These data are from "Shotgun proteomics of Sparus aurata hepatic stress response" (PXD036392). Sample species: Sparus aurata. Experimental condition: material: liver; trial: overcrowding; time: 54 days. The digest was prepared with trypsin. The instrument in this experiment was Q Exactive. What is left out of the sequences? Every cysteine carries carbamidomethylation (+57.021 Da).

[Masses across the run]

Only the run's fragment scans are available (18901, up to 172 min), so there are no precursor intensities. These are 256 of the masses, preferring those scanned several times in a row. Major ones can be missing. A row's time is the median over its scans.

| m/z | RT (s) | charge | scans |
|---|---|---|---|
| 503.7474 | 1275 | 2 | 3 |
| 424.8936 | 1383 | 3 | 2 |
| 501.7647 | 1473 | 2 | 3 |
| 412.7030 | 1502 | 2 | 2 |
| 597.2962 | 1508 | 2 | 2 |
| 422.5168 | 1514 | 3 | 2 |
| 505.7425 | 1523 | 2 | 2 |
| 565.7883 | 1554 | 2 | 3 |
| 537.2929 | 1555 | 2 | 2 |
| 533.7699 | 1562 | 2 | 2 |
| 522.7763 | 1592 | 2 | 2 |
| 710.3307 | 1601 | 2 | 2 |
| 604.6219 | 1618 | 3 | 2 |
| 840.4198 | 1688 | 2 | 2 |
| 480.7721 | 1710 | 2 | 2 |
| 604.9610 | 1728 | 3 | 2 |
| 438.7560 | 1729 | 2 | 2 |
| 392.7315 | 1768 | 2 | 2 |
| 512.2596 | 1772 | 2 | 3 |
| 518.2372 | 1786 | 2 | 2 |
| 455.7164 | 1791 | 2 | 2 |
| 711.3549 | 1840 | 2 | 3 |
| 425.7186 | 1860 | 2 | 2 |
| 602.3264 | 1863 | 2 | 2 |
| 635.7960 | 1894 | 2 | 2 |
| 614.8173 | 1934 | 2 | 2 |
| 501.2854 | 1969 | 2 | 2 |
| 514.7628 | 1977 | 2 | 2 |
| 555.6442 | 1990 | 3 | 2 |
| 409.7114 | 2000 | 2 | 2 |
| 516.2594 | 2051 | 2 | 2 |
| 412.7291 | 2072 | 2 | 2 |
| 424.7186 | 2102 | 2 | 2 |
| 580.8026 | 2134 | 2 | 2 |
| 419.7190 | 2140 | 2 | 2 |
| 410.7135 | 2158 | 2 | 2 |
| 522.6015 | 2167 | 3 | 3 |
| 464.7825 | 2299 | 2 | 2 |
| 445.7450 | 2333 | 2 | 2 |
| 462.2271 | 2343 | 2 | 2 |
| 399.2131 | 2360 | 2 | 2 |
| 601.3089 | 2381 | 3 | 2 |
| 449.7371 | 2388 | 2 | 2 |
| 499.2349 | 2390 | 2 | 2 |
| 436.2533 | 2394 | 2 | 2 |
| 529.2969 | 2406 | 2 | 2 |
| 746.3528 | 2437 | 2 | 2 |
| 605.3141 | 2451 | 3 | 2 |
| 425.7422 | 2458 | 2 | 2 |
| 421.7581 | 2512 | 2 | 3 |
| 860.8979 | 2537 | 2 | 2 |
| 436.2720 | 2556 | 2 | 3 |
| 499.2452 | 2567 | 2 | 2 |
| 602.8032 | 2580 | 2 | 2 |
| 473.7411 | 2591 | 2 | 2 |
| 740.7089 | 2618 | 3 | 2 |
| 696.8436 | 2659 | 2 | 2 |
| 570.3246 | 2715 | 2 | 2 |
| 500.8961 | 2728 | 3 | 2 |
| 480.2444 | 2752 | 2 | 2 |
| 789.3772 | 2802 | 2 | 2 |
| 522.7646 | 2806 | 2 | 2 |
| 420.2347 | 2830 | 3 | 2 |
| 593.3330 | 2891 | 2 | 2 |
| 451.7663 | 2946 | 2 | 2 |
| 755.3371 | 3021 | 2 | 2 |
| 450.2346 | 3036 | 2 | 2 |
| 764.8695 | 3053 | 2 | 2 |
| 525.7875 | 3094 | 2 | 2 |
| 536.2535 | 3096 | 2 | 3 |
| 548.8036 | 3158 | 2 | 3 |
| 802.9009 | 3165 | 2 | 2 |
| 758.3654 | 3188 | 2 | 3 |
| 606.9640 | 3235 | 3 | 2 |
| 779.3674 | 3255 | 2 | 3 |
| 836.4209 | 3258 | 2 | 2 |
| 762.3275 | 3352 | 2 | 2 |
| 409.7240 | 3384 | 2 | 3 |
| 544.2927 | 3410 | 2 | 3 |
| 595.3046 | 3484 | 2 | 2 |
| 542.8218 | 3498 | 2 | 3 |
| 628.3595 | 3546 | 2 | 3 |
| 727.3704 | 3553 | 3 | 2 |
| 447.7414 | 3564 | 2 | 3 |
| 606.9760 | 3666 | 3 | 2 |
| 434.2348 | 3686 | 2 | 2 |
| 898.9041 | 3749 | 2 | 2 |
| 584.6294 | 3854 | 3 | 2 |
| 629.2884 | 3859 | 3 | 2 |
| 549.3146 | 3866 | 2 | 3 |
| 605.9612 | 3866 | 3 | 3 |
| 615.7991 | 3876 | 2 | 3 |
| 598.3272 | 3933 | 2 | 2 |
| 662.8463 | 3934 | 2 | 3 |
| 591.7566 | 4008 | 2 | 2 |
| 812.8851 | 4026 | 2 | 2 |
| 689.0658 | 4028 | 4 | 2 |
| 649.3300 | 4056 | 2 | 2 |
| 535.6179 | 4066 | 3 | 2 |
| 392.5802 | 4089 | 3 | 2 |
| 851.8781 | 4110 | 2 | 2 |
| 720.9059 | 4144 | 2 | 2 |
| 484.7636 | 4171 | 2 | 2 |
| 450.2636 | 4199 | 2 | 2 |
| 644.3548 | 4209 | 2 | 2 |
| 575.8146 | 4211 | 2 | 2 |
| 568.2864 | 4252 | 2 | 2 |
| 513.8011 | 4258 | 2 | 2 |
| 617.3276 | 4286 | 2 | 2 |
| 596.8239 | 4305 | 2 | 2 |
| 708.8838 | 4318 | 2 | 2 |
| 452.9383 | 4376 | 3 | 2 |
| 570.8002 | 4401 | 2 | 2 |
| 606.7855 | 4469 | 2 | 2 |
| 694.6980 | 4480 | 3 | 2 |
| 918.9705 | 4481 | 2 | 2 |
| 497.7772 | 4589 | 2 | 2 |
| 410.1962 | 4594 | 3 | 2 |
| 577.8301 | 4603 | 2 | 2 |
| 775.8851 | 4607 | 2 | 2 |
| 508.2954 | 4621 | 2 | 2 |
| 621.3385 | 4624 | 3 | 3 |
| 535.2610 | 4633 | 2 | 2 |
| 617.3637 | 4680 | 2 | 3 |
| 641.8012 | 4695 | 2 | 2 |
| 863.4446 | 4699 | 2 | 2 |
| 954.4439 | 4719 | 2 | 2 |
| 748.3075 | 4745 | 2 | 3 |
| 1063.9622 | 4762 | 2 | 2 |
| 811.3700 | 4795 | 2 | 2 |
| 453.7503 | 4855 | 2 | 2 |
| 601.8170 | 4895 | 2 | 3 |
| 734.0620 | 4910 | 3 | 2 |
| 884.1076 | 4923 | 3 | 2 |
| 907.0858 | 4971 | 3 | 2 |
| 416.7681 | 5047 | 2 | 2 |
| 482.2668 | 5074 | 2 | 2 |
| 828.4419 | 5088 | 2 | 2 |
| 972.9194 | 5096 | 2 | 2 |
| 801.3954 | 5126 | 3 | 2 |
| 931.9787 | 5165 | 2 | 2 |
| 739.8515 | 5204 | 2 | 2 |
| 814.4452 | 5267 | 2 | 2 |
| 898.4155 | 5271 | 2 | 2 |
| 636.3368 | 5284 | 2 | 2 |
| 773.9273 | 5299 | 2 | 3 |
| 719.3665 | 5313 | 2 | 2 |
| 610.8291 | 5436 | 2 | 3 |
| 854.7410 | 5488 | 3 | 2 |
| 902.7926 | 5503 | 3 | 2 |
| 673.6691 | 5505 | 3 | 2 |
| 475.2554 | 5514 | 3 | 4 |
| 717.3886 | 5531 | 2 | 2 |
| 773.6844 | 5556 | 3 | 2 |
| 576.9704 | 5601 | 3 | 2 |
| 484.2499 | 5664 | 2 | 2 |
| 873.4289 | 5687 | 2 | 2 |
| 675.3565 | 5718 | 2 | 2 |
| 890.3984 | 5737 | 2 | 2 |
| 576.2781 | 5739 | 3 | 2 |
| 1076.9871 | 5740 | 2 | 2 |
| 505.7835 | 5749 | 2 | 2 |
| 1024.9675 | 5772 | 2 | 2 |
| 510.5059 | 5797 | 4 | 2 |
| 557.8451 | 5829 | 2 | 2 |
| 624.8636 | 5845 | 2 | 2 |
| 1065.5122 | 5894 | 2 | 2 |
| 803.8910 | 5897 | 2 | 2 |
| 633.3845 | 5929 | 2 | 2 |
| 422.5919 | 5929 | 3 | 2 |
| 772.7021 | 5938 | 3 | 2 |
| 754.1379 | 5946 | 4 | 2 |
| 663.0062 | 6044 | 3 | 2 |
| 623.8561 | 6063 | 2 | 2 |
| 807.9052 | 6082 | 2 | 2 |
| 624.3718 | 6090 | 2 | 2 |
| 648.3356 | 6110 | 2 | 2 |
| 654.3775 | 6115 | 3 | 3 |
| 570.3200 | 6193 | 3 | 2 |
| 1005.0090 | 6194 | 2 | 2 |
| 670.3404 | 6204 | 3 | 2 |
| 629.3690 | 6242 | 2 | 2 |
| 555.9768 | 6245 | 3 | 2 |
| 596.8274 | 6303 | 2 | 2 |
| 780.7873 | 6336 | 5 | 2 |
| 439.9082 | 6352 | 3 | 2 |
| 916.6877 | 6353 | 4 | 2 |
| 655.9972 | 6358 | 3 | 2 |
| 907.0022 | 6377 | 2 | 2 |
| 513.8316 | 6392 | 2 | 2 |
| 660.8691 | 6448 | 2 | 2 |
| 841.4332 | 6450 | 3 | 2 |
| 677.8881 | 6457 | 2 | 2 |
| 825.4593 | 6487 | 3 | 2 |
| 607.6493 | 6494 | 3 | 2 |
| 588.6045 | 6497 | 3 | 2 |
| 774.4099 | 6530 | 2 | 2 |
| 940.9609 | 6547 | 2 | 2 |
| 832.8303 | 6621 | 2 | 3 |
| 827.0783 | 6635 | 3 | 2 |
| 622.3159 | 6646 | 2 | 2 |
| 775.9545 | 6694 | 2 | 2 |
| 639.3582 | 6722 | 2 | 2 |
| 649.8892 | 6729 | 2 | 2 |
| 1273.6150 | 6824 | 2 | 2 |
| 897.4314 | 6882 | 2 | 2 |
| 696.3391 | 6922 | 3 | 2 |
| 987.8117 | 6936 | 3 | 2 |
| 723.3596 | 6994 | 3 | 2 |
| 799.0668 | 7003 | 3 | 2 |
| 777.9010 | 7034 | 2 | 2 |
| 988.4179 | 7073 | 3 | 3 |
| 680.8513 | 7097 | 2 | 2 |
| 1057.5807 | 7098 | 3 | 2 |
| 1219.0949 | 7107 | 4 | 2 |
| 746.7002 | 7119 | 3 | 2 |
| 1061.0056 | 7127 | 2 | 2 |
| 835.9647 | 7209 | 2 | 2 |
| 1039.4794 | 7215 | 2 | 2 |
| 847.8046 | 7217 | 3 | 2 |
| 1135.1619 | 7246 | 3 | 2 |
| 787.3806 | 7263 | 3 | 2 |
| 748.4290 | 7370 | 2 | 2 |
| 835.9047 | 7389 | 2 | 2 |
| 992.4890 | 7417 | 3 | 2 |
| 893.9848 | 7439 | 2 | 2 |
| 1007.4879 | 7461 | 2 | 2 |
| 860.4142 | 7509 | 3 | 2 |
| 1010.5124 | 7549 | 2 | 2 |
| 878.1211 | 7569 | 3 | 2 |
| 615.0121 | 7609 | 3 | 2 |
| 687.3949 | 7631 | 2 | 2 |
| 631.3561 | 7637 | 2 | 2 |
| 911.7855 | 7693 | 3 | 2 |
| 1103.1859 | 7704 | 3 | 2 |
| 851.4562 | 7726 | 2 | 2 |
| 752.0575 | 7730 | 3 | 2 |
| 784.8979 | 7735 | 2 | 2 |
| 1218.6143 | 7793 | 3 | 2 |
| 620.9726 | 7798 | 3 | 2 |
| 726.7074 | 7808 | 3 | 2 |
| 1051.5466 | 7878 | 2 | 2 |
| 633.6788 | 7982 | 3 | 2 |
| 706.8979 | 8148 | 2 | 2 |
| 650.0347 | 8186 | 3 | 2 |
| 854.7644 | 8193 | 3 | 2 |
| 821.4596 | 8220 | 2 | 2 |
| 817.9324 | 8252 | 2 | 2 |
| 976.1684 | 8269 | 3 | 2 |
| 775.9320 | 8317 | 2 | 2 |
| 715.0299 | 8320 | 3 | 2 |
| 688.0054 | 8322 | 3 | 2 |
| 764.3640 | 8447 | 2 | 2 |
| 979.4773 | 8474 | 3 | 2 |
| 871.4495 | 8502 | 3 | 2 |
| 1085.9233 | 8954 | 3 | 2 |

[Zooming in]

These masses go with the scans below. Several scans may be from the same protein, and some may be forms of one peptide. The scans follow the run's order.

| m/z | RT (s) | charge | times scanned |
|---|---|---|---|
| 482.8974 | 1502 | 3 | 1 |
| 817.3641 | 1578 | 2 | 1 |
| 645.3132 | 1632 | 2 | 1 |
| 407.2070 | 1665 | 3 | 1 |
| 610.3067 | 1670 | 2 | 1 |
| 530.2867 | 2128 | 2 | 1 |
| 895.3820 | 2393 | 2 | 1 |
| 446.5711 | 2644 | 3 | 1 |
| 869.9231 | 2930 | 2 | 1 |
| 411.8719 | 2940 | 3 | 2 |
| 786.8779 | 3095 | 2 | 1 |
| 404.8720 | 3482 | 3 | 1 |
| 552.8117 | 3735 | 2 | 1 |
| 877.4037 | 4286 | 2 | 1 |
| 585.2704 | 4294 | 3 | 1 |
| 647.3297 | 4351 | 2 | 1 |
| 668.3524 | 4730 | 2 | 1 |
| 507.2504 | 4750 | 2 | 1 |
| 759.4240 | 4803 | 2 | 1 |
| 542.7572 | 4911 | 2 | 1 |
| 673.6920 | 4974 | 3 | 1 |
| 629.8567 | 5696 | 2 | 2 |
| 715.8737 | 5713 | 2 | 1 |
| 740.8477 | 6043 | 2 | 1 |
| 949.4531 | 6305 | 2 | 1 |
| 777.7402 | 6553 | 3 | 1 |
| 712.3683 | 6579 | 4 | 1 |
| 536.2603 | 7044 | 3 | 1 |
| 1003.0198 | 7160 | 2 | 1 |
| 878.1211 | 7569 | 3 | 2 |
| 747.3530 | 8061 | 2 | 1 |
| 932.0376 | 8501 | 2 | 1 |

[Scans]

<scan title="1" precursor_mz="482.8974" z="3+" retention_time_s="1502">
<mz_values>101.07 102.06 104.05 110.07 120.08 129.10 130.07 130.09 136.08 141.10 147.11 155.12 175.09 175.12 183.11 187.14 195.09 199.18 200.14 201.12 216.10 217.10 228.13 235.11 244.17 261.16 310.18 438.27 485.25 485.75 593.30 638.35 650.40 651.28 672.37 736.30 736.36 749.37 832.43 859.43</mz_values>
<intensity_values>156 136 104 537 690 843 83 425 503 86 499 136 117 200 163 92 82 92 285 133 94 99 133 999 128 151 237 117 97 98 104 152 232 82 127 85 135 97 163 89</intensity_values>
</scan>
Proposed peptide: DFNTHGHSGALYK
ID confidence: probable, 90%
Protein: C-type lectin domain family 4 member M-like (LOC115566268, A0A671U6R0)
Fragment ions:
immonium H: 110.07
immonium F: 120.08
y1-18: 129.10
y1-17: 130.09
immonium Y: 136.08
y1: 147.11
int(HG): 195.09
int(NT): 216.10
a2: 235.11
y2: 310.18
y9(2+): 485.25
y9(2+) isotope: 485.75
y6: 638.35
y8: 832.43

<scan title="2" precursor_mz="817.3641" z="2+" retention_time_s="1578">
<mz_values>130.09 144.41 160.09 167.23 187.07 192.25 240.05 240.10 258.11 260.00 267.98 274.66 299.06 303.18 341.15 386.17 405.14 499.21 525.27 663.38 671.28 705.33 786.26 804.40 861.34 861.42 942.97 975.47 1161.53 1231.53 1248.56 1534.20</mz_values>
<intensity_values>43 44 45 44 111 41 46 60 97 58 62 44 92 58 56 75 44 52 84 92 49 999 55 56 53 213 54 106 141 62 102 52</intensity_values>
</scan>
Proposed peptide: GEAGASGENGVPGTM[Oxidation]GAR
ID confidence: confident, 98%
Protein: Collagen, type I, alpha 1b (COL1A1, A0A671YFV1)
Fragment ions:
b2: 187.07
b3-18: 240.10
b3: 258.11
y3: 303.18
b5: 386.17
y7: 705.33
y8: 804.40
y9: 861.42
y10: 975.47
y12: 1161.53
y13-17: 1231.53
y13: 1248.56

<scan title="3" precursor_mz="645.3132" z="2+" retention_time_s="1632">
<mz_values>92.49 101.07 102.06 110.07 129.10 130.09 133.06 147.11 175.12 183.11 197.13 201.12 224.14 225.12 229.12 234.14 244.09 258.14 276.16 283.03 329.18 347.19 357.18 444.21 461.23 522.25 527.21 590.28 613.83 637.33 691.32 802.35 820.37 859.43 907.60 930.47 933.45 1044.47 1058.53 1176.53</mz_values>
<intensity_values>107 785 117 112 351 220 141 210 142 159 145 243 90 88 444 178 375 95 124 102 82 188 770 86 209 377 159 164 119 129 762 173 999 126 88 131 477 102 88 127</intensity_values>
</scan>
Proposed peptide: IDQLETENAEK
ID confidence: confident, 99%
Protein: C1q domain-containing protein (A0A671U0U7)
Fragment ions:
immonium Q: 101.07
immonium E: 102.06
y1-18: 129.10
y1-17: 130.09
y1: 147.11
a2: 201.12
b2: 229.12
int(DQ): 244.09
y2-18: 258.14
y2: 276.16
a3: 329.18
y3: 347.19
b3: 357.18
y4-17: 444.21
y4: 461.23
y9-18(2+): 522.25
y5: 590.28
y6: 691.32
y7-18: 802.35
y7: 820.37
y8: 933.45
y9-17: 1044.47
y10: 1176.53

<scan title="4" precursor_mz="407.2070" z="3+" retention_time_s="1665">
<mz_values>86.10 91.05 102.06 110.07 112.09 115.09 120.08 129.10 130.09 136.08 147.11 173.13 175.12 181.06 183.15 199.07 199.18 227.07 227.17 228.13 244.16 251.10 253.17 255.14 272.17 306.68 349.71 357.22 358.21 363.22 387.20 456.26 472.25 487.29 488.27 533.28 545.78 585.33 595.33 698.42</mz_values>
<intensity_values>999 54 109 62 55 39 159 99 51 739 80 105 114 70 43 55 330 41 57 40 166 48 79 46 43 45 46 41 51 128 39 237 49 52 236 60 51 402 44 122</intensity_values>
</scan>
Proposed peptide: EDYSLRPSPR
ID confidence: confident, 99%
Protein: Sulfotransferase (LOC115575714, A0A671Z0U9)
Fragment ions:
immonium L/I: 86.10
a1: 102.06
immonium R-17: 112.09
immonium Y: 136.08
y1: 175.12
b2-18: 227.07
int(YS): 251.10
y2-17: 255.14
y2: 272.17
y5(2+): 306.68
int(SLR): 357.22
y6(2+): 363.22
y4: 456.26
y8(2+): 488.27
y9(2+): 545.78
y5-17: 595.33

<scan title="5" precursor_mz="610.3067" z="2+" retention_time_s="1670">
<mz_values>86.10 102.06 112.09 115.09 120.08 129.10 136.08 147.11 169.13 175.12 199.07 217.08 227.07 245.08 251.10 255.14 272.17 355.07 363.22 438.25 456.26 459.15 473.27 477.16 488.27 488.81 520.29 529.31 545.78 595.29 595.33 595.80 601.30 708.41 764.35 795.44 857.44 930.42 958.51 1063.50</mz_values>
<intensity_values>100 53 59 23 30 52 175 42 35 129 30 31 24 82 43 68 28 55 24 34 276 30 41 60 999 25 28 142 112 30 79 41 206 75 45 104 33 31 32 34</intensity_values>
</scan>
Same neutral mass as scan 4, in a different charge state and at about the same time. The peaks in common include scan 4's y1, y2, y4, y6(2+), y8(2+) and y9(2+).
Proposed peptide: EDYSLRPSPR
ID confidence: confident, 99%
Protein: Sulfotransferase (LOC115575714, A0A671Z0U9)
Fragment ions:
immonium L/I: 86.10
a1: 102.06
immonium R-17: 112.09
immonium Y: 136.08
y1: 175.12
a2: 217.08
b2-18: 227.07
b2: 245.08
int(YS): 251.10
y2-17: 255.14
y2: 272.17
y6(2+): 363.22
y4-18: 438.25
y4: 456.26
b4-18: 477.16
y8(2+): 488.27
int(YSLR): 520.29
y9(2+): 545.78
y5-17: 595.33
prec-18(2+): 601.30
y6-17: 708.41
b6: 764.35
y7-17: 795.44
b8-18: 930.42
y8-17: 958.51

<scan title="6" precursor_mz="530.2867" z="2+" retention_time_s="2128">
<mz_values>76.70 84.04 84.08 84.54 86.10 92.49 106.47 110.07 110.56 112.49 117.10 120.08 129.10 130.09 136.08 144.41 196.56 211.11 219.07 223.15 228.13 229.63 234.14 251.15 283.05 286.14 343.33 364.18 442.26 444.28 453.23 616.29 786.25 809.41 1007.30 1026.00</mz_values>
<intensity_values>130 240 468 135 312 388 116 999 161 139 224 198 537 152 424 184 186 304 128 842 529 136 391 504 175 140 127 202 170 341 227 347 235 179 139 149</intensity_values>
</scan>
Proposed peptide: HIMAYPISK
ID confidence: confident, 99%
Protein: Hydroxy-delta-5-steroid dehydrogenase, 3 beta- and steroid delta-isomerase (HSD3B7, A0A671Y9V7)
Fragment ions:
immonium K-17: 84.08
immonium L/I: 86.10
immonium H: 110.07
y1-18: 129.10
y1-17: 130.09
immonium Y: 136.08
a2: 223.15
y2: 234.14
b2: 251.15
b3-18: 364.18
y4: 444.28
b4: 453.23
b5: 616.29
y7: 809.41

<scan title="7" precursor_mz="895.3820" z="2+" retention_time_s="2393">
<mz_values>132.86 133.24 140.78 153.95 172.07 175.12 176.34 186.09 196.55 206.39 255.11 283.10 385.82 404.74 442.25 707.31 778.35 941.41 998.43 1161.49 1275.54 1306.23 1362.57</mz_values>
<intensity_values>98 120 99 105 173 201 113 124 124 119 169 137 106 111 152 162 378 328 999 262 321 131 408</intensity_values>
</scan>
Proposed peptide: GNAGQSNYGYANSAMER
ID confidence: confident, 99%
Protein: Fatty acid synthase (FASN, A0A671VHI6)
Fragment ions:
b2: 172.07
y1: 175.12
int(NA): 186.09
b4-17: 283.10
y6: 707.31
y7: 778.35
y8: 941.41
y9: 998.43
y10: 1161.49
y11: 1275.54
y12: 1362.57

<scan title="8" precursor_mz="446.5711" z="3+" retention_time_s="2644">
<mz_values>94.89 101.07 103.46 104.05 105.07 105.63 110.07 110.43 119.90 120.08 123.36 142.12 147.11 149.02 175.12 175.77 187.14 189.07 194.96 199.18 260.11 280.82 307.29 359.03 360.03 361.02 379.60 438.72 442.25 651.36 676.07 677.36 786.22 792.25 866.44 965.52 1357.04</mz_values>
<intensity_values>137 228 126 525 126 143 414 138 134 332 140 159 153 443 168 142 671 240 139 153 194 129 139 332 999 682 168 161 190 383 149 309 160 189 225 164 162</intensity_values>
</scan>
Proposed peptide: MGALVSQPHLER
ID confidence: confident, 99%
Protein: Aldehyde dehydrogenase 9 family, member A1b (aldh9a1b, A0A671UQF3)
Fragment ions:
immonium Q: 101.07
immonium M: 104.05
immonium H: 110.07
y1: 175.12
b2: 189.07
b3: 260.11
y5: 651.36
y7: 866.44
y8: 965.52

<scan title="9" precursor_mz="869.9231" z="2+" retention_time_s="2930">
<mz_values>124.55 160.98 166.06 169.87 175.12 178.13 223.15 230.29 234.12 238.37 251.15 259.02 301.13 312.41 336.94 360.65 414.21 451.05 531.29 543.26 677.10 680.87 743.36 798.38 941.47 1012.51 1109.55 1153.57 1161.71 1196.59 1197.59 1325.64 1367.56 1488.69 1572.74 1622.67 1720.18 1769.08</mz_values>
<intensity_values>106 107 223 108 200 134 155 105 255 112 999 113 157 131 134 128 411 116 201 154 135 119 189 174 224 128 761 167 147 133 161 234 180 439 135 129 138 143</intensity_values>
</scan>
Proposed peptide: LHYESPAPTPDQIDR
ID confidence: confident, 99%
Protein: Thymidine phosphorylase (TYMP, A0A671W724)
Fragment ions:
y1: 175.12
a2: 223.15
b2: 251.15
int(HY): 301.13
b3: 414.21
y4: 531.29
b4: 543.26
y6: 743.36
b7: 798.38
y8: 941.47
y9: 1012.51
y10: 1109.55
y11: 1196.59
y11 isotope: 1197.59
y12: 1325.64
y13: 1488.69

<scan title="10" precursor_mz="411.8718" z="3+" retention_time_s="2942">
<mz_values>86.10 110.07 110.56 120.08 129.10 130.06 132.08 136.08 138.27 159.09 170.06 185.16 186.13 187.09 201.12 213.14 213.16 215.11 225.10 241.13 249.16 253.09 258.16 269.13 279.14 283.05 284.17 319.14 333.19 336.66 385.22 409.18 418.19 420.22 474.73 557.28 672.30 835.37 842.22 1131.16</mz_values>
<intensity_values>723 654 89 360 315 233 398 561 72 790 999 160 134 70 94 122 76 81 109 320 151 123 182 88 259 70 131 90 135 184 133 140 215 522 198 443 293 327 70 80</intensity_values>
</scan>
Proposed peptide: WVLYDHSTGR
ID confidence: confident, 99%
Protein: Mammalian ependymin-related protein 1 (EPDR1, A0A671X211)
Fragment ions:
immonium L/I: 86.10
immonium H: 110.07
immonium Y: 136.08
immonium W: 159.09
int(VL-28): 185.16
int(VL): 213.16
y2-17: 215.11
int(HS): 225.10
int(DH): 253.09
a2: 258.16
y5(2+): 279.14
y3: 333.19
y6(2+): 336.66
y7-18(2+): 409.18
y7(2+): 418.19
y4: 420.22
y8(2+): 474.73
y5: 557.28
y6: 672.30
y7: 835.37

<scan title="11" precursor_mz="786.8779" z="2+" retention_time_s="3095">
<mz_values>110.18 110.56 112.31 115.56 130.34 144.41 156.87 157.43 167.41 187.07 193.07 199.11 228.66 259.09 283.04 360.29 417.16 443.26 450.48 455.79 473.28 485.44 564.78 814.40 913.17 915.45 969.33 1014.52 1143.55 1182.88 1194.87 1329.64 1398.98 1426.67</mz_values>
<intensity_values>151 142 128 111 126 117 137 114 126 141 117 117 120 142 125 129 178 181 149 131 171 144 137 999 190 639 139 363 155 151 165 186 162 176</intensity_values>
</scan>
Proposed peptide: AATGEEVTPEDLGGAR
ID confidence: probable, 90%
Protein: methylcrotonoyl-CoA carboxylase (si:ch211-198n5.11, A0A671VVN2)
Fragment ions:
int(TGEE): 417.16
y5: 473.28
y8: 814.40
y9: 915.45
y10: 1014.52
y11: 1143.55

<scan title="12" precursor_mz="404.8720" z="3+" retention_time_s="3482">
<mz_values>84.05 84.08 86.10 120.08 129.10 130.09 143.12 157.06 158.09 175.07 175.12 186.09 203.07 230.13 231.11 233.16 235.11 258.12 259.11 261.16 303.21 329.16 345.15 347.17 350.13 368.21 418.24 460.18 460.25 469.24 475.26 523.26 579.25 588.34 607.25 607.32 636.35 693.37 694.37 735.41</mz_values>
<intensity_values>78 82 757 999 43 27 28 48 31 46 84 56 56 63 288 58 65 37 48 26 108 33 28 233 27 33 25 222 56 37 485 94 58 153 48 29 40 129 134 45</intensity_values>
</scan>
Proposed peptide: QFSDFLGDRK
ID confidence: confident, 99%
Protein: glutathione transferase (GSTM3, A0A671TME4)
Fragment ions:
immonium Q-17: 84.05
immonium K-17: 84.08
immonium L/I: 86.10
immonium F: 120.08
y1-18: 129.10
y1-17: 130.09
int(SD-28): 175.07
int(SD): 203.07
int(FL-28): 233.16
int(FS): 235.11
b2-18: 258.12
b2-17: 259.11
int(FL): 261.16
y2: 303.21
int(GDR): 329.16
b3-18: 345.15
int(FSD): 350.13
y6(2+): 368.21
y3: 418.24
b4-18: 460.18
y8(2+): 469.24
y4: 475.26
y5: 588.34
b5-18: 607.25
y6: 735.41

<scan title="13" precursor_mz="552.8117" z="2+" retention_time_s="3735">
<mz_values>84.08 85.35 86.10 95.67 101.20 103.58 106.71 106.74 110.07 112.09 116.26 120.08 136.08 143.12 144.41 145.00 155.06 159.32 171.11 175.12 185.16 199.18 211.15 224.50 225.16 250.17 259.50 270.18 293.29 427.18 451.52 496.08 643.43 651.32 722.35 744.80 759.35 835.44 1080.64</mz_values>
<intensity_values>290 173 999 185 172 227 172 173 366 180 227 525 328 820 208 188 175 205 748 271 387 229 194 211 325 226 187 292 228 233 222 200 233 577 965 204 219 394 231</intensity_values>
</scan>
Proposed peptide: AVVLAANSFGR
ID confidence: confident, 99%
Protein: NAD(P) transhydrogenase, mitochondrial (NNT, A0A671Y162)
Fragment ions:
immonium L/I: 86.10
immonium R-17: 112.09
immonium F: 120.08
a2: 143.12
b2: 171.11
y1: 175.12
b3: 270.18
y6: 651.32
y7: 722.35
y8: 835.44

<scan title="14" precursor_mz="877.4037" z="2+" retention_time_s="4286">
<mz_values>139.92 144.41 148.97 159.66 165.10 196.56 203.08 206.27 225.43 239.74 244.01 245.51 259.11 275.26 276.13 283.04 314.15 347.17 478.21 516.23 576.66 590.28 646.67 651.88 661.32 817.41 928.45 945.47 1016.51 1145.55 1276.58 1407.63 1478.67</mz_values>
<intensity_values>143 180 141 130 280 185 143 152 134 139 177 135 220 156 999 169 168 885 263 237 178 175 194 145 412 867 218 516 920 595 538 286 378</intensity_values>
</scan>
Proposed peptide: FQAMMEAQGVANETAR
ID confidence: confident, 99%
Protein: Thymidine phosphorylase (TYMP, A0A671W724)
Fragment ions:
int(AM): 203.08
b2-17: 259.11
b2: 276.13
b3: 347.17
b4: 478.21
y5: 590.28
y6: 661.32
y8: 817.41
y9-17: 928.45
y9: 945.47
y10: 1016.51
y11: 1145.55
y12: 1276.58
y13: 1407.63
y14: 1478.67

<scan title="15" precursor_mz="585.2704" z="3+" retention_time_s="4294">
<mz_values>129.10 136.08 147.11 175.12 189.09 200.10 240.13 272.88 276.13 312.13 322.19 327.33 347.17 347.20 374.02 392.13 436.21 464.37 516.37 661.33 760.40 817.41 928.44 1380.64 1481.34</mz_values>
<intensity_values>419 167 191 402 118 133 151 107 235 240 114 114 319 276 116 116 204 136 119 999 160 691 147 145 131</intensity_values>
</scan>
The same neutral mass as scan 14, at another charge and at about the same time. Shared peaks include scan 14's b2, b3, y6 and y8.
Proposed peptide: FQAMMEAQGVANETAR
ID confidence: probable, 90%
Protein: Thymidine phosphorylase (TYMP, A0A671W724)
Fragment ions:
y1: 175.12
int(QA): 200.10
b2: 276.13
b3: 347.17
y3: 347.20
int(MME): 392.13
y6: 661.33
y7: 760.40
y8: 817.41
y9-17: 928.44

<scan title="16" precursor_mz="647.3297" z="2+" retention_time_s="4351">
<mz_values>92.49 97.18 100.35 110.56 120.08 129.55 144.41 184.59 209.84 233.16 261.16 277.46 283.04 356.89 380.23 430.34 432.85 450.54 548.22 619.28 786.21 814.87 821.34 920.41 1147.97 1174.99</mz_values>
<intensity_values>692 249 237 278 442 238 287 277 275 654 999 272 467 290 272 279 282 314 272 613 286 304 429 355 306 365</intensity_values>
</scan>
Proposed peptide: IFLVSDPCQSK
ID confidence: probable, 90%
Protein: Uncharacterized protein (A0A671Z417)
Fragment ions:
immonium F: 120.08
a2: 233.16
b2: 261.16
y5: 619.28
y7: 821.34
y8: 920.41

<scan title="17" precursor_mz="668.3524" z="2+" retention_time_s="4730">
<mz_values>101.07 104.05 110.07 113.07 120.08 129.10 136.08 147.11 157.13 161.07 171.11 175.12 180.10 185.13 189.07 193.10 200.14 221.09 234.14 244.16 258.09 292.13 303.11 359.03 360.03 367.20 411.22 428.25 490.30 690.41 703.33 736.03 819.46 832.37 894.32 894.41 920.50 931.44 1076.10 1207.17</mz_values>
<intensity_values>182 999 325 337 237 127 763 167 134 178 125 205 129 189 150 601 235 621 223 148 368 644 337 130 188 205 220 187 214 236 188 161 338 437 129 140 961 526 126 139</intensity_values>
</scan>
Proposed peptide: GMNITETVTLTR
ID confidence: confident, 99%
Protein: Thymidine phosphorylase (TYMP, A0A671W724)
Fragment ions:
immonium M: 104.05
a2: 161.07
y1: 175.12
b2: 189.07
b3: 303.11
y4: 490.30
y6: 690.41
y7: 819.46
y8: 920.50

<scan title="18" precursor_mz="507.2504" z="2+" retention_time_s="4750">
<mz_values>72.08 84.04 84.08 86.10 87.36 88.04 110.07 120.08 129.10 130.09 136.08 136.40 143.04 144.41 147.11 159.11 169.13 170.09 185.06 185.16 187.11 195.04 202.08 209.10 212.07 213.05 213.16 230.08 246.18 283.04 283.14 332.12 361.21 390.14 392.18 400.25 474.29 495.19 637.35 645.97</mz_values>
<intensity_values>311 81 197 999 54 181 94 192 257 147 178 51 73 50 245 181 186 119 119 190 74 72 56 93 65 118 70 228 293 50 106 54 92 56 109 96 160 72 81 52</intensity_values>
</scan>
Proposed peptide: DNFYLDVK
ID confidence: confident, 99%
Protein: NAD(P) transhydrogenase, mitochondrial (NNT, A0A671Y162)
Fragment ions:
immonium V: 72.08
immonium K-17: 84.08
immonium L/I: 86.10
a1: 88.04
immonium F: 120.08
y1-18: 129.10
y1-17: 130.09
immonium Y: 136.08
y1: 147.11
a2: 202.08
b2-18: 212.07
b2-17: 213.05
b2: 230.08
y2: 246.18
y3: 361.21
int(YLD): 392.18
y4: 474.29
y5: 637.35

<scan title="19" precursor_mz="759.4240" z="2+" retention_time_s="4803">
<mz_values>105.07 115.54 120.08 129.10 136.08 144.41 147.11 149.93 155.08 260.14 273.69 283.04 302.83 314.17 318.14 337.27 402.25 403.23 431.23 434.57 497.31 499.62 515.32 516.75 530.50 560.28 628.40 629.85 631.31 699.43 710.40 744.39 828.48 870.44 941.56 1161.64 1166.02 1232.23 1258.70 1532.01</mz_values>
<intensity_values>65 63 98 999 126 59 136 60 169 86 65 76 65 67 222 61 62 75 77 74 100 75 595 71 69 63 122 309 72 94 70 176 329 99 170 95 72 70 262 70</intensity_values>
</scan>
Proposed peptide: MKPGYLEALPGTLK
ID confidence: confident, 99%
Protein: glutathione transferase (GSTM3, A0A671TME4)
Fragment ions:
y1-18: 129.10
immonium Y: 136.08
y1: 147.11
int(PG): 155.08
b2: 260.14
int(LEA): 314.17
int(PGY): 318.14
int(PGYL): 431.23
y5-18: 497.31
y5: 515.32
y6: 628.40
y12(2+): 629.85
int(PGYLEA): 631.31
y7: 699.43
y8: 828.48
y9: 941.56
y11: 1161.64
y12: 1258.70

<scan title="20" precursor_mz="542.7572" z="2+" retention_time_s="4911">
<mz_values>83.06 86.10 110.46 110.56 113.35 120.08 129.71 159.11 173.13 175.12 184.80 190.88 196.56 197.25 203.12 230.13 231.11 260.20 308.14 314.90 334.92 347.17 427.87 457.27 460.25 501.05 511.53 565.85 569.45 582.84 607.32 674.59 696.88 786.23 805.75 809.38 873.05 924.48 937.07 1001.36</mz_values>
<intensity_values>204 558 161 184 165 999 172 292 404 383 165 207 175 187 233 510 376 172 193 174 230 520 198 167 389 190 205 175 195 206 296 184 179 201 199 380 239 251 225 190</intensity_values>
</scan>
Compared with scan 12, the neutral mass is about 128.09 Da lighter. Shifted by that mass: that scan's y2 to 175.12 (y1 here), y4 to 347.17 (y3 here), y5 to 460.25 (y4 here), y6 to 607.32 (y5 here).
Proposed peptide: QFSDFLGDR
ID confidence: confident, 99%
Protein: glutathione transferase (GSTM3, A0A671TME4)
Fragment ions:
immonium L/I: 86.10
immonium F: 120.08
y1: 175.12
y3: 347.17
y4: 460.25
y5: 607.32
y7: 809.38

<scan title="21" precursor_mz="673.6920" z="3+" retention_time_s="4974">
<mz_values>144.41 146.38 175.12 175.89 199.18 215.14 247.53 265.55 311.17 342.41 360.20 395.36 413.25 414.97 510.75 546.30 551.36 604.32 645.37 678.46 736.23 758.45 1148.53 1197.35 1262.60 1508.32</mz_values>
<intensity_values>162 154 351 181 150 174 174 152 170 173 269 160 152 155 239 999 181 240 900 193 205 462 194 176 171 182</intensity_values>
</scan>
Proposed peptide: AGEPVNHSVGAELLVSVGQR
ID confidence: probable, 90%
Protein: Thymidine phosphorylase (TYMP, A0A671W724)
Fragment ions:
y1: 175.12
int(PVN): 311.17
y3: 360.20
y5: 546.30
y6: 645.37
y7: 758.45
b12: 1148.53

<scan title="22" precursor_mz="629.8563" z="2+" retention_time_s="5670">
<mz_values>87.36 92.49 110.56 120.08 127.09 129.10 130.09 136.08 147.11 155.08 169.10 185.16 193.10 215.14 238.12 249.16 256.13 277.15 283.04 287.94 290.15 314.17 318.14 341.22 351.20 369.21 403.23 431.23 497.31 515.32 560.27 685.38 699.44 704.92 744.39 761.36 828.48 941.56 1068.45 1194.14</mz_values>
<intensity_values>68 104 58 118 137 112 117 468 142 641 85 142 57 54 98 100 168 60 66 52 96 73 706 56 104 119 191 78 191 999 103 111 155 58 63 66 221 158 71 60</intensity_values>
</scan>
Compared with scan 19, this peptide measures about 259.14 Da lighter. The peaks in common include scan 19's y1, y5, y7, y8 and y9.
Proposed peptide: PGYLEALPGTLK
ID confidence: confident, 99%
Protein: glutathione transferase (GSTM3, A0A671TME4)
Fragment ions:
a2: 127.09
y1-18: 129.10
y1-17: 130.09
immonium Y: 136.08
y1: 147.11
b2: 155.08
int(TL): 215.14
int(PGT-18): 238.12
int(YL-28): 249.16
int(PGT): 256.13
int(YL): 277.15
a3: 290.15
int(LEA): 314.17
b3: 318.14
y7-18(2+): 341.22
int(LPGT): 369.21
a4: 403.23
b4: 431.23
y5-18: 497.31
y5: 515.32
b5: 560.27
y7: 699.44
b7: 744.39
y8: 828.48
y9: 941.56

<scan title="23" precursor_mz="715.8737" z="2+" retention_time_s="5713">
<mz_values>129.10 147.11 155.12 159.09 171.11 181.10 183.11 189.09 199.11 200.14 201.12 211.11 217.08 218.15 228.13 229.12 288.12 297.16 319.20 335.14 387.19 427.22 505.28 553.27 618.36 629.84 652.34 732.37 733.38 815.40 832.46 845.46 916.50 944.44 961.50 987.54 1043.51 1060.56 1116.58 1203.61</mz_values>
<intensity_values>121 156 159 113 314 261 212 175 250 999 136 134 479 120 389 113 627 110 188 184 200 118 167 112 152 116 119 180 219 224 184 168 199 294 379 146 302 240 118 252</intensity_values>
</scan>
Proposed peptide: NLSEAAIEEVVEK
ID confidence: confident, 99%
Protein: Sulfotransferase (LOC115575714, A0A671Z0U9) (or a close relative)
Fragment ions:
y1-18: 129.10
y1: 147.11
a2: 200.14
b2-17: 211.11
b2: 228.13
int(SEA): 288.12
b3-18: 297.16
y6: 732.37
y7: 845.46
y8: 916.50
y9: 987.54
y10: 1116.58
y11: 1203.61

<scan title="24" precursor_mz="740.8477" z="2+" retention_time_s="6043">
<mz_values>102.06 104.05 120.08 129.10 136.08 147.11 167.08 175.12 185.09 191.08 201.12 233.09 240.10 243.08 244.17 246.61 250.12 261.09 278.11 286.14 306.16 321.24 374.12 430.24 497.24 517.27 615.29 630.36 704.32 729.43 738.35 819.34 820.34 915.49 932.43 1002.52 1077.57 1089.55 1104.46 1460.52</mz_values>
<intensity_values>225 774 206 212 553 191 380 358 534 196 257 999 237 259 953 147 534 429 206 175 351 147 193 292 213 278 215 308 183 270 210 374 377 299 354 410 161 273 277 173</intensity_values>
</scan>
Proposed peptide: EMMSSGEVLSWPK
ID confidence: confident, 99%
Protein: Thymidine phosphorylase (TYMP, A0A671W724)
Fragment ions:
a1: 102.06
immonium M: 104.05
y1-18: 129.10
y1: 147.11
int(LS): 201.12
a2: 233.09
b2-18: 243.08
y2: 244.17
b2: 261.09
int(GEV): 286.14
b3-18: 374.12
y3: 430.24
y4: 517.27
y5: 630.36
y6: 729.43
y8: 915.49
y9: 1002.52
y10: 1089.55

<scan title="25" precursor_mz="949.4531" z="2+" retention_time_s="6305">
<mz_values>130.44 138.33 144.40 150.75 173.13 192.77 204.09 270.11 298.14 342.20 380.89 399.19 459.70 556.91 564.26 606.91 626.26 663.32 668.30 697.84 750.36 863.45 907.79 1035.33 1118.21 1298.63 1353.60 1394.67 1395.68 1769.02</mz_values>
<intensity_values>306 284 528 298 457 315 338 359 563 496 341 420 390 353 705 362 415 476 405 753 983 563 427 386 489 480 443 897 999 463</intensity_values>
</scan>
Proposed peptide: DSITSPGDYVLSVSENSK
ID confidence: probable, 90%
Protein: Adapter molecule crk (CRK, A0A671VWD4)
Fragment ions:
int(PGD): 270.11
b3-18: 298.14
b4-18: 399.19
y5: 564.26
y6: 663.32
y13(2+): 697.84
y7: 750.36
y8: 863.45
y13: 1394.67
y13 isotope: 1395.68

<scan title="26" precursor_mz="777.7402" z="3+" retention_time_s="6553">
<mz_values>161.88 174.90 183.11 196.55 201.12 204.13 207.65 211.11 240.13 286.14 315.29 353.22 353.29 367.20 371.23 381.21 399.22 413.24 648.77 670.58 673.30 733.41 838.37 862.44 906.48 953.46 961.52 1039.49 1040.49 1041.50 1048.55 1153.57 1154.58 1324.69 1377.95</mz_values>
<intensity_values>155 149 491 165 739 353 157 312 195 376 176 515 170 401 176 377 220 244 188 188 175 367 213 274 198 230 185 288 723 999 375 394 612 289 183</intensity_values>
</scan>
Proposed peptide: unidentified

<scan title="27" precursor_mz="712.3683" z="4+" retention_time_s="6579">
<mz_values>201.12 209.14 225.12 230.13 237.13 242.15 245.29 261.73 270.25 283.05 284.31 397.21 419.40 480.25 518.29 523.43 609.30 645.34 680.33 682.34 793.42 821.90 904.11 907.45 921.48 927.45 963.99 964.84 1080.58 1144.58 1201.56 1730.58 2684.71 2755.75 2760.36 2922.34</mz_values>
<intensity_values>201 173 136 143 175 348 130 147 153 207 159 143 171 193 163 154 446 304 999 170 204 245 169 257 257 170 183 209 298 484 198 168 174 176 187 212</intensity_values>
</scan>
Proposed peptide: HVTAAEALQLGIVDQVTDHDTVDTAVK
ID confidence: probable, 90%
Protein: Peroxisomal bifunctional enzyme (EHHADH, A0A671Z256)
Fragment ions:
y4-17(2+): 201.12
a2: 209.14
b2: 237.13
b8(2+): 397.21
b5: 480.25
b6: 609.30
b7: 680.33
b8: 793.42
y15(2+): 821.90
b9: 921.48
y11: 1201.56

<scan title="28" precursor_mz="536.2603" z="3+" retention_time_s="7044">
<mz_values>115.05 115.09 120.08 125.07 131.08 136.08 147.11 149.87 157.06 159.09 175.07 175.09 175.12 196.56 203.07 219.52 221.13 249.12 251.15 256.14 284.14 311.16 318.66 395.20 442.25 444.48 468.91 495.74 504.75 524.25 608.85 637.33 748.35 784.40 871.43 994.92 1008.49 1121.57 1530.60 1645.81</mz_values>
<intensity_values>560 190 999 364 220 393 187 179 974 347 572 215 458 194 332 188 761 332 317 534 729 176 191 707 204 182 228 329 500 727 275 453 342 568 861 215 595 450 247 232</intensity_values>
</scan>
Proposed peptide: SDPWLHSFLEGYR
ID confidence: confident, 99%
Protein: Peroxisomal bifunctional enzyme (EHHADH, A0A671Z256)
Fragment ions:
immonium F: 120.08
immonium Y: 136.08
immonium W: 159.09
a2: 175.07
y1: 175.12
b2: 203.07
int(LH): 251.15
int(PW-28): 256.14
int(PW): 284.14
y3: 395.20
y11(3+): 468.91
y8-18(2+): 495.74
y8(2+): 504.75
y4: 524.25
y5: 637.33
y6: 784.40
y7: 871.43
y8: 1008.49
y9: 1121.57

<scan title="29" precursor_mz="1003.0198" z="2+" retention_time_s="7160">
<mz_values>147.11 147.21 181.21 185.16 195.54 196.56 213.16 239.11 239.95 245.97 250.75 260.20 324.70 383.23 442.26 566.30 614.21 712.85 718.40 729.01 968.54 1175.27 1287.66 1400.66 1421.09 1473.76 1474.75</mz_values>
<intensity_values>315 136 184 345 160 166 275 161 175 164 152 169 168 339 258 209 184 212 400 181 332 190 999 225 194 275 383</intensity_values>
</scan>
Proposed peptide: VLSTMSVGFDHLSLEELK
ID confidence: probable, 90%
Protein: Glyoxylate reductase/hydroxypyruvate reductase (grhprb, A0A671UIE2)
Fragment ions:
y1: 147.11
a2: 185.16
b2: 213.16
y2: 260.20
b4-18: 383.23
y6: 718.40
y8: 968.54
y13: 1473.76
y13 isotope: 1474.75

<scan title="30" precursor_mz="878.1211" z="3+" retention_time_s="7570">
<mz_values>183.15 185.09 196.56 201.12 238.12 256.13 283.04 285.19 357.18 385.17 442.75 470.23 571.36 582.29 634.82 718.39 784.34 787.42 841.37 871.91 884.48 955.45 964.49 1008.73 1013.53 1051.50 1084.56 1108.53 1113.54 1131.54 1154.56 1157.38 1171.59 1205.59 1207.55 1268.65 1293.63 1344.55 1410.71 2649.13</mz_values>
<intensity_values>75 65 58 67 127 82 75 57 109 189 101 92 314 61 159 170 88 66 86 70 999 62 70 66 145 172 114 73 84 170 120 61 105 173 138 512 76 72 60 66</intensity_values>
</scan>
Proposed peptide: LSIPGLQGESDGPLPSAEPSEPSLVR
ID confidence: probable, 90%
Protein: Fatty acid synthase (FASN, A0A671VHI6)
Fragment ions:
int(PS): 185.09
b2: 201.12
int(PSA-18): 238.12
int(PSA): 256.13
int(PSAE): 385.17
y8(2+): 442.75
y5: 571.36
int(PGLQGE): 582.29
y12(2+): 634.82
y7: 787.42
y8: 884.48
y9: 1013.53
y10: 1084.56
b12: 1154.56
y11: 1171.59
y12: 1268.65

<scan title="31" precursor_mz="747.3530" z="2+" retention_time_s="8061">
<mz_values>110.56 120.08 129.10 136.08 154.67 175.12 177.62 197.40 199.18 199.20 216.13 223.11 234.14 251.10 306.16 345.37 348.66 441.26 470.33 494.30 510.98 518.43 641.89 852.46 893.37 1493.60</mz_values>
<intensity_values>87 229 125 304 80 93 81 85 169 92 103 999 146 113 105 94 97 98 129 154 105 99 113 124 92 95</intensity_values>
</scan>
Proposed peptide: SYEDFNMLFLSK
ID confidence: probable, 90%
Protein: Hydroxy-delta-5-steroid dehydrogenase, 3 beta- and steroid delta-isomerase (HSD3B7, A0A671Y9V7)
Fragment ions:
immonium F: 120.08
y1-18: 129.10
immonium Y: 136.08
y2-18: 216.13
a2: 223.11
y2: 234.14
b2: 251.10
y4: 494.30
y7: 852.46

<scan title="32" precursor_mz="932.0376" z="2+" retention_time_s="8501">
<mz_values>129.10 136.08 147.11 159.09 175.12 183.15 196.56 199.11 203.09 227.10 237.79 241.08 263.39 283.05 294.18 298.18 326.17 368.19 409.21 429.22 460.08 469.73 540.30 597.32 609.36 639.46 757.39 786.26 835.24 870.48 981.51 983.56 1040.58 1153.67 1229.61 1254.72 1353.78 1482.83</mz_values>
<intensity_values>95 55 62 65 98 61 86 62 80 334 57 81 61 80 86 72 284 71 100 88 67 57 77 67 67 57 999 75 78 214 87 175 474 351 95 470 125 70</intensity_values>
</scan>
Proposed peptide: LGLPEVTLGLLPAAAGSQR
ID confidence: confident, 99%
Protein: Peroxisomal bifunctional enzyme (EHHADH, A0A671Z256)
Fragment ions:
y1: 175.12
int(PE-28): 199.11
int(PE): 227.10
int(PEV): 326.17
int(PAAAG): 368.19
y4-18: 429.22
int(PEVTL): 540.30
int(PEVTLG): 597.32
b6: 609.36
y8: 757.39
y9: 870.48
y10: 983.56
y11: 1040.58
y12: 1153.67
y13: 1254.72
y14: 1353.78
y15: 1482.83

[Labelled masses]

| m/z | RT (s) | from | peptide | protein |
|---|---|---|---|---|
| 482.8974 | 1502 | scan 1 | DFNTHGHSGALYK | C-type lectin domain family 4 member M-like (A0A671U6R0) |
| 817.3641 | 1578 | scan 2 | GEAGASGENGVPGTM[Oxidation]GAR | COL1A1 |
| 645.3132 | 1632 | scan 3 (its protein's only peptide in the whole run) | IDQLETENAEK | C1q domain-containing protein (A0A671U0U7) (rests on one peptide) |
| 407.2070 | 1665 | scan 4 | EDYSLRPSPR | Sulfotransferase (A0A671Z0U9) |
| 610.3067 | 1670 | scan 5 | EDYSLRPSPR | Sulfotransferase (A0A671Z0U9) |
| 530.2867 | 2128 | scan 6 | HIMAYPISK | HSD3B7 |
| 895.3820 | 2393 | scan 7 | GNAGQSNYGYANSAMER | FASN |
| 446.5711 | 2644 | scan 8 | MGALVSQPHLER | aldh9a1b |
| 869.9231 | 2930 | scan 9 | LHYESPAPTPDQIDR | TYMP |
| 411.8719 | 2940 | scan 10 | WVLYDHSTGR | EPDR1 |
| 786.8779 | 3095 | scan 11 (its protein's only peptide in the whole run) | AATGEEVTPEDLGGAR | si:ch211-198n5.11 (rests on one peptide) |
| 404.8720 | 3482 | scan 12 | QFSDFLGDRK | GSTM3 |
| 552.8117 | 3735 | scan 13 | AVVLAANSFGR | NNT |
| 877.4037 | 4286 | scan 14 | FQAMMEAQGVANETAR | TYMP |
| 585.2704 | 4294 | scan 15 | FQAMMEAQGVANETAR | TYMP |
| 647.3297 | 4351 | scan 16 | IFLVSDPCQSK | Uncharacterized protein (A0A671Z417) |
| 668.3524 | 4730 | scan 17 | GMNITETVTLTR | TYMP |
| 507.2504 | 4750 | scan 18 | DNFYLDVK | NNT |
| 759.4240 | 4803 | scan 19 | MKPGYLEALPGTLK | GSTM3 |
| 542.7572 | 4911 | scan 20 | QFSDFLGDR | GSTM3 |
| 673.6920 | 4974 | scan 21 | AGEPVNHSVGAELLVSVGQR | TYMP |
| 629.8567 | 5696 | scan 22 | PGYLEALPGTLK | GSTM3 |
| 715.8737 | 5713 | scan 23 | NLSEAAIEEVVEK | Sulfotransferase (A0A671Z0U9) (or a close relative) |
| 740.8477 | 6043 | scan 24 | EMMSSGEVLSWPK | TYMP |
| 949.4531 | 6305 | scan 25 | DSITSPGDYVLSVSENSK | CRK |
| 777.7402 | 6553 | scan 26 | no label | - |
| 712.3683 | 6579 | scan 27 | HVTAAEALQLGIVDQVTDHDTVDTAVK | EHHADH |
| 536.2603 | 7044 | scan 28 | SDPWLHSFLEGYR | EHHADH |
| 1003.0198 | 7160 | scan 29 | VLSTMSVGFDHLSLEELK | grhprb |
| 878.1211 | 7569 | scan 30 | LSIPGLQGESDGPLPSAEPSEPSLVR | FASN |
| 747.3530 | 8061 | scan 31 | SYEDFNMLFLSK | HSD3B7 |
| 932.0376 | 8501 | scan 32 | LGLPEVTLGLLPAAAGSQR | EHHADH |

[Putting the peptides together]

- Scans 4, 5 and 23: 2 peptides of Sulfotransferase (LOC115575714, A0A671Z0U9). These scans cover residues 102-111 and 222-234 of its 299 residues. 1 of the peptides could also come from a close relative.
- Scans 6 and 31: 2 peptides of Hydroxy-delta-5-steroid dehydrogenase, 3 beta- and steroid delta-isomerase (HSD3B7, A0A671Y9V7). These scans cover residues 153-161 and 265-276 of its 366 residues.
- Scans 7 and 30: 2 peptides of Fatty acid synthase (FASN, A0A671VHI6). These scans cover residues 1141-1166 and 2016-2032 of its 2493 residues.
- Scans 9, 14, 15, 17, 21 and 24: 5 peptides of Thymidine phosphorylase (TYMP, A0A671W724). These scans cover residues 84-108, 345-360, 412-431 and 441-455 of its 483 residues.
- Scans 12, 19, 20 and 22: 4 peptides of glutathione transferase (GSTM3, A0A671TME4). These scans cover residues 122-145 of its 219 residues.
- Scans 13 and 18: 2 peptides of NAD(P) transhydrogenase, mitochondrial (NNT, A0A671Y162). These scans cover residues 204-214 and 405-412 of its 1087 residues.
- Scans 27, 28 and 32: 3 peptides of Peroxisomal bifunctional enzyme (EHHADH, A0A671Z256). These scans cover residues 119-137, 156-182 and 588-600 of its 719 residues.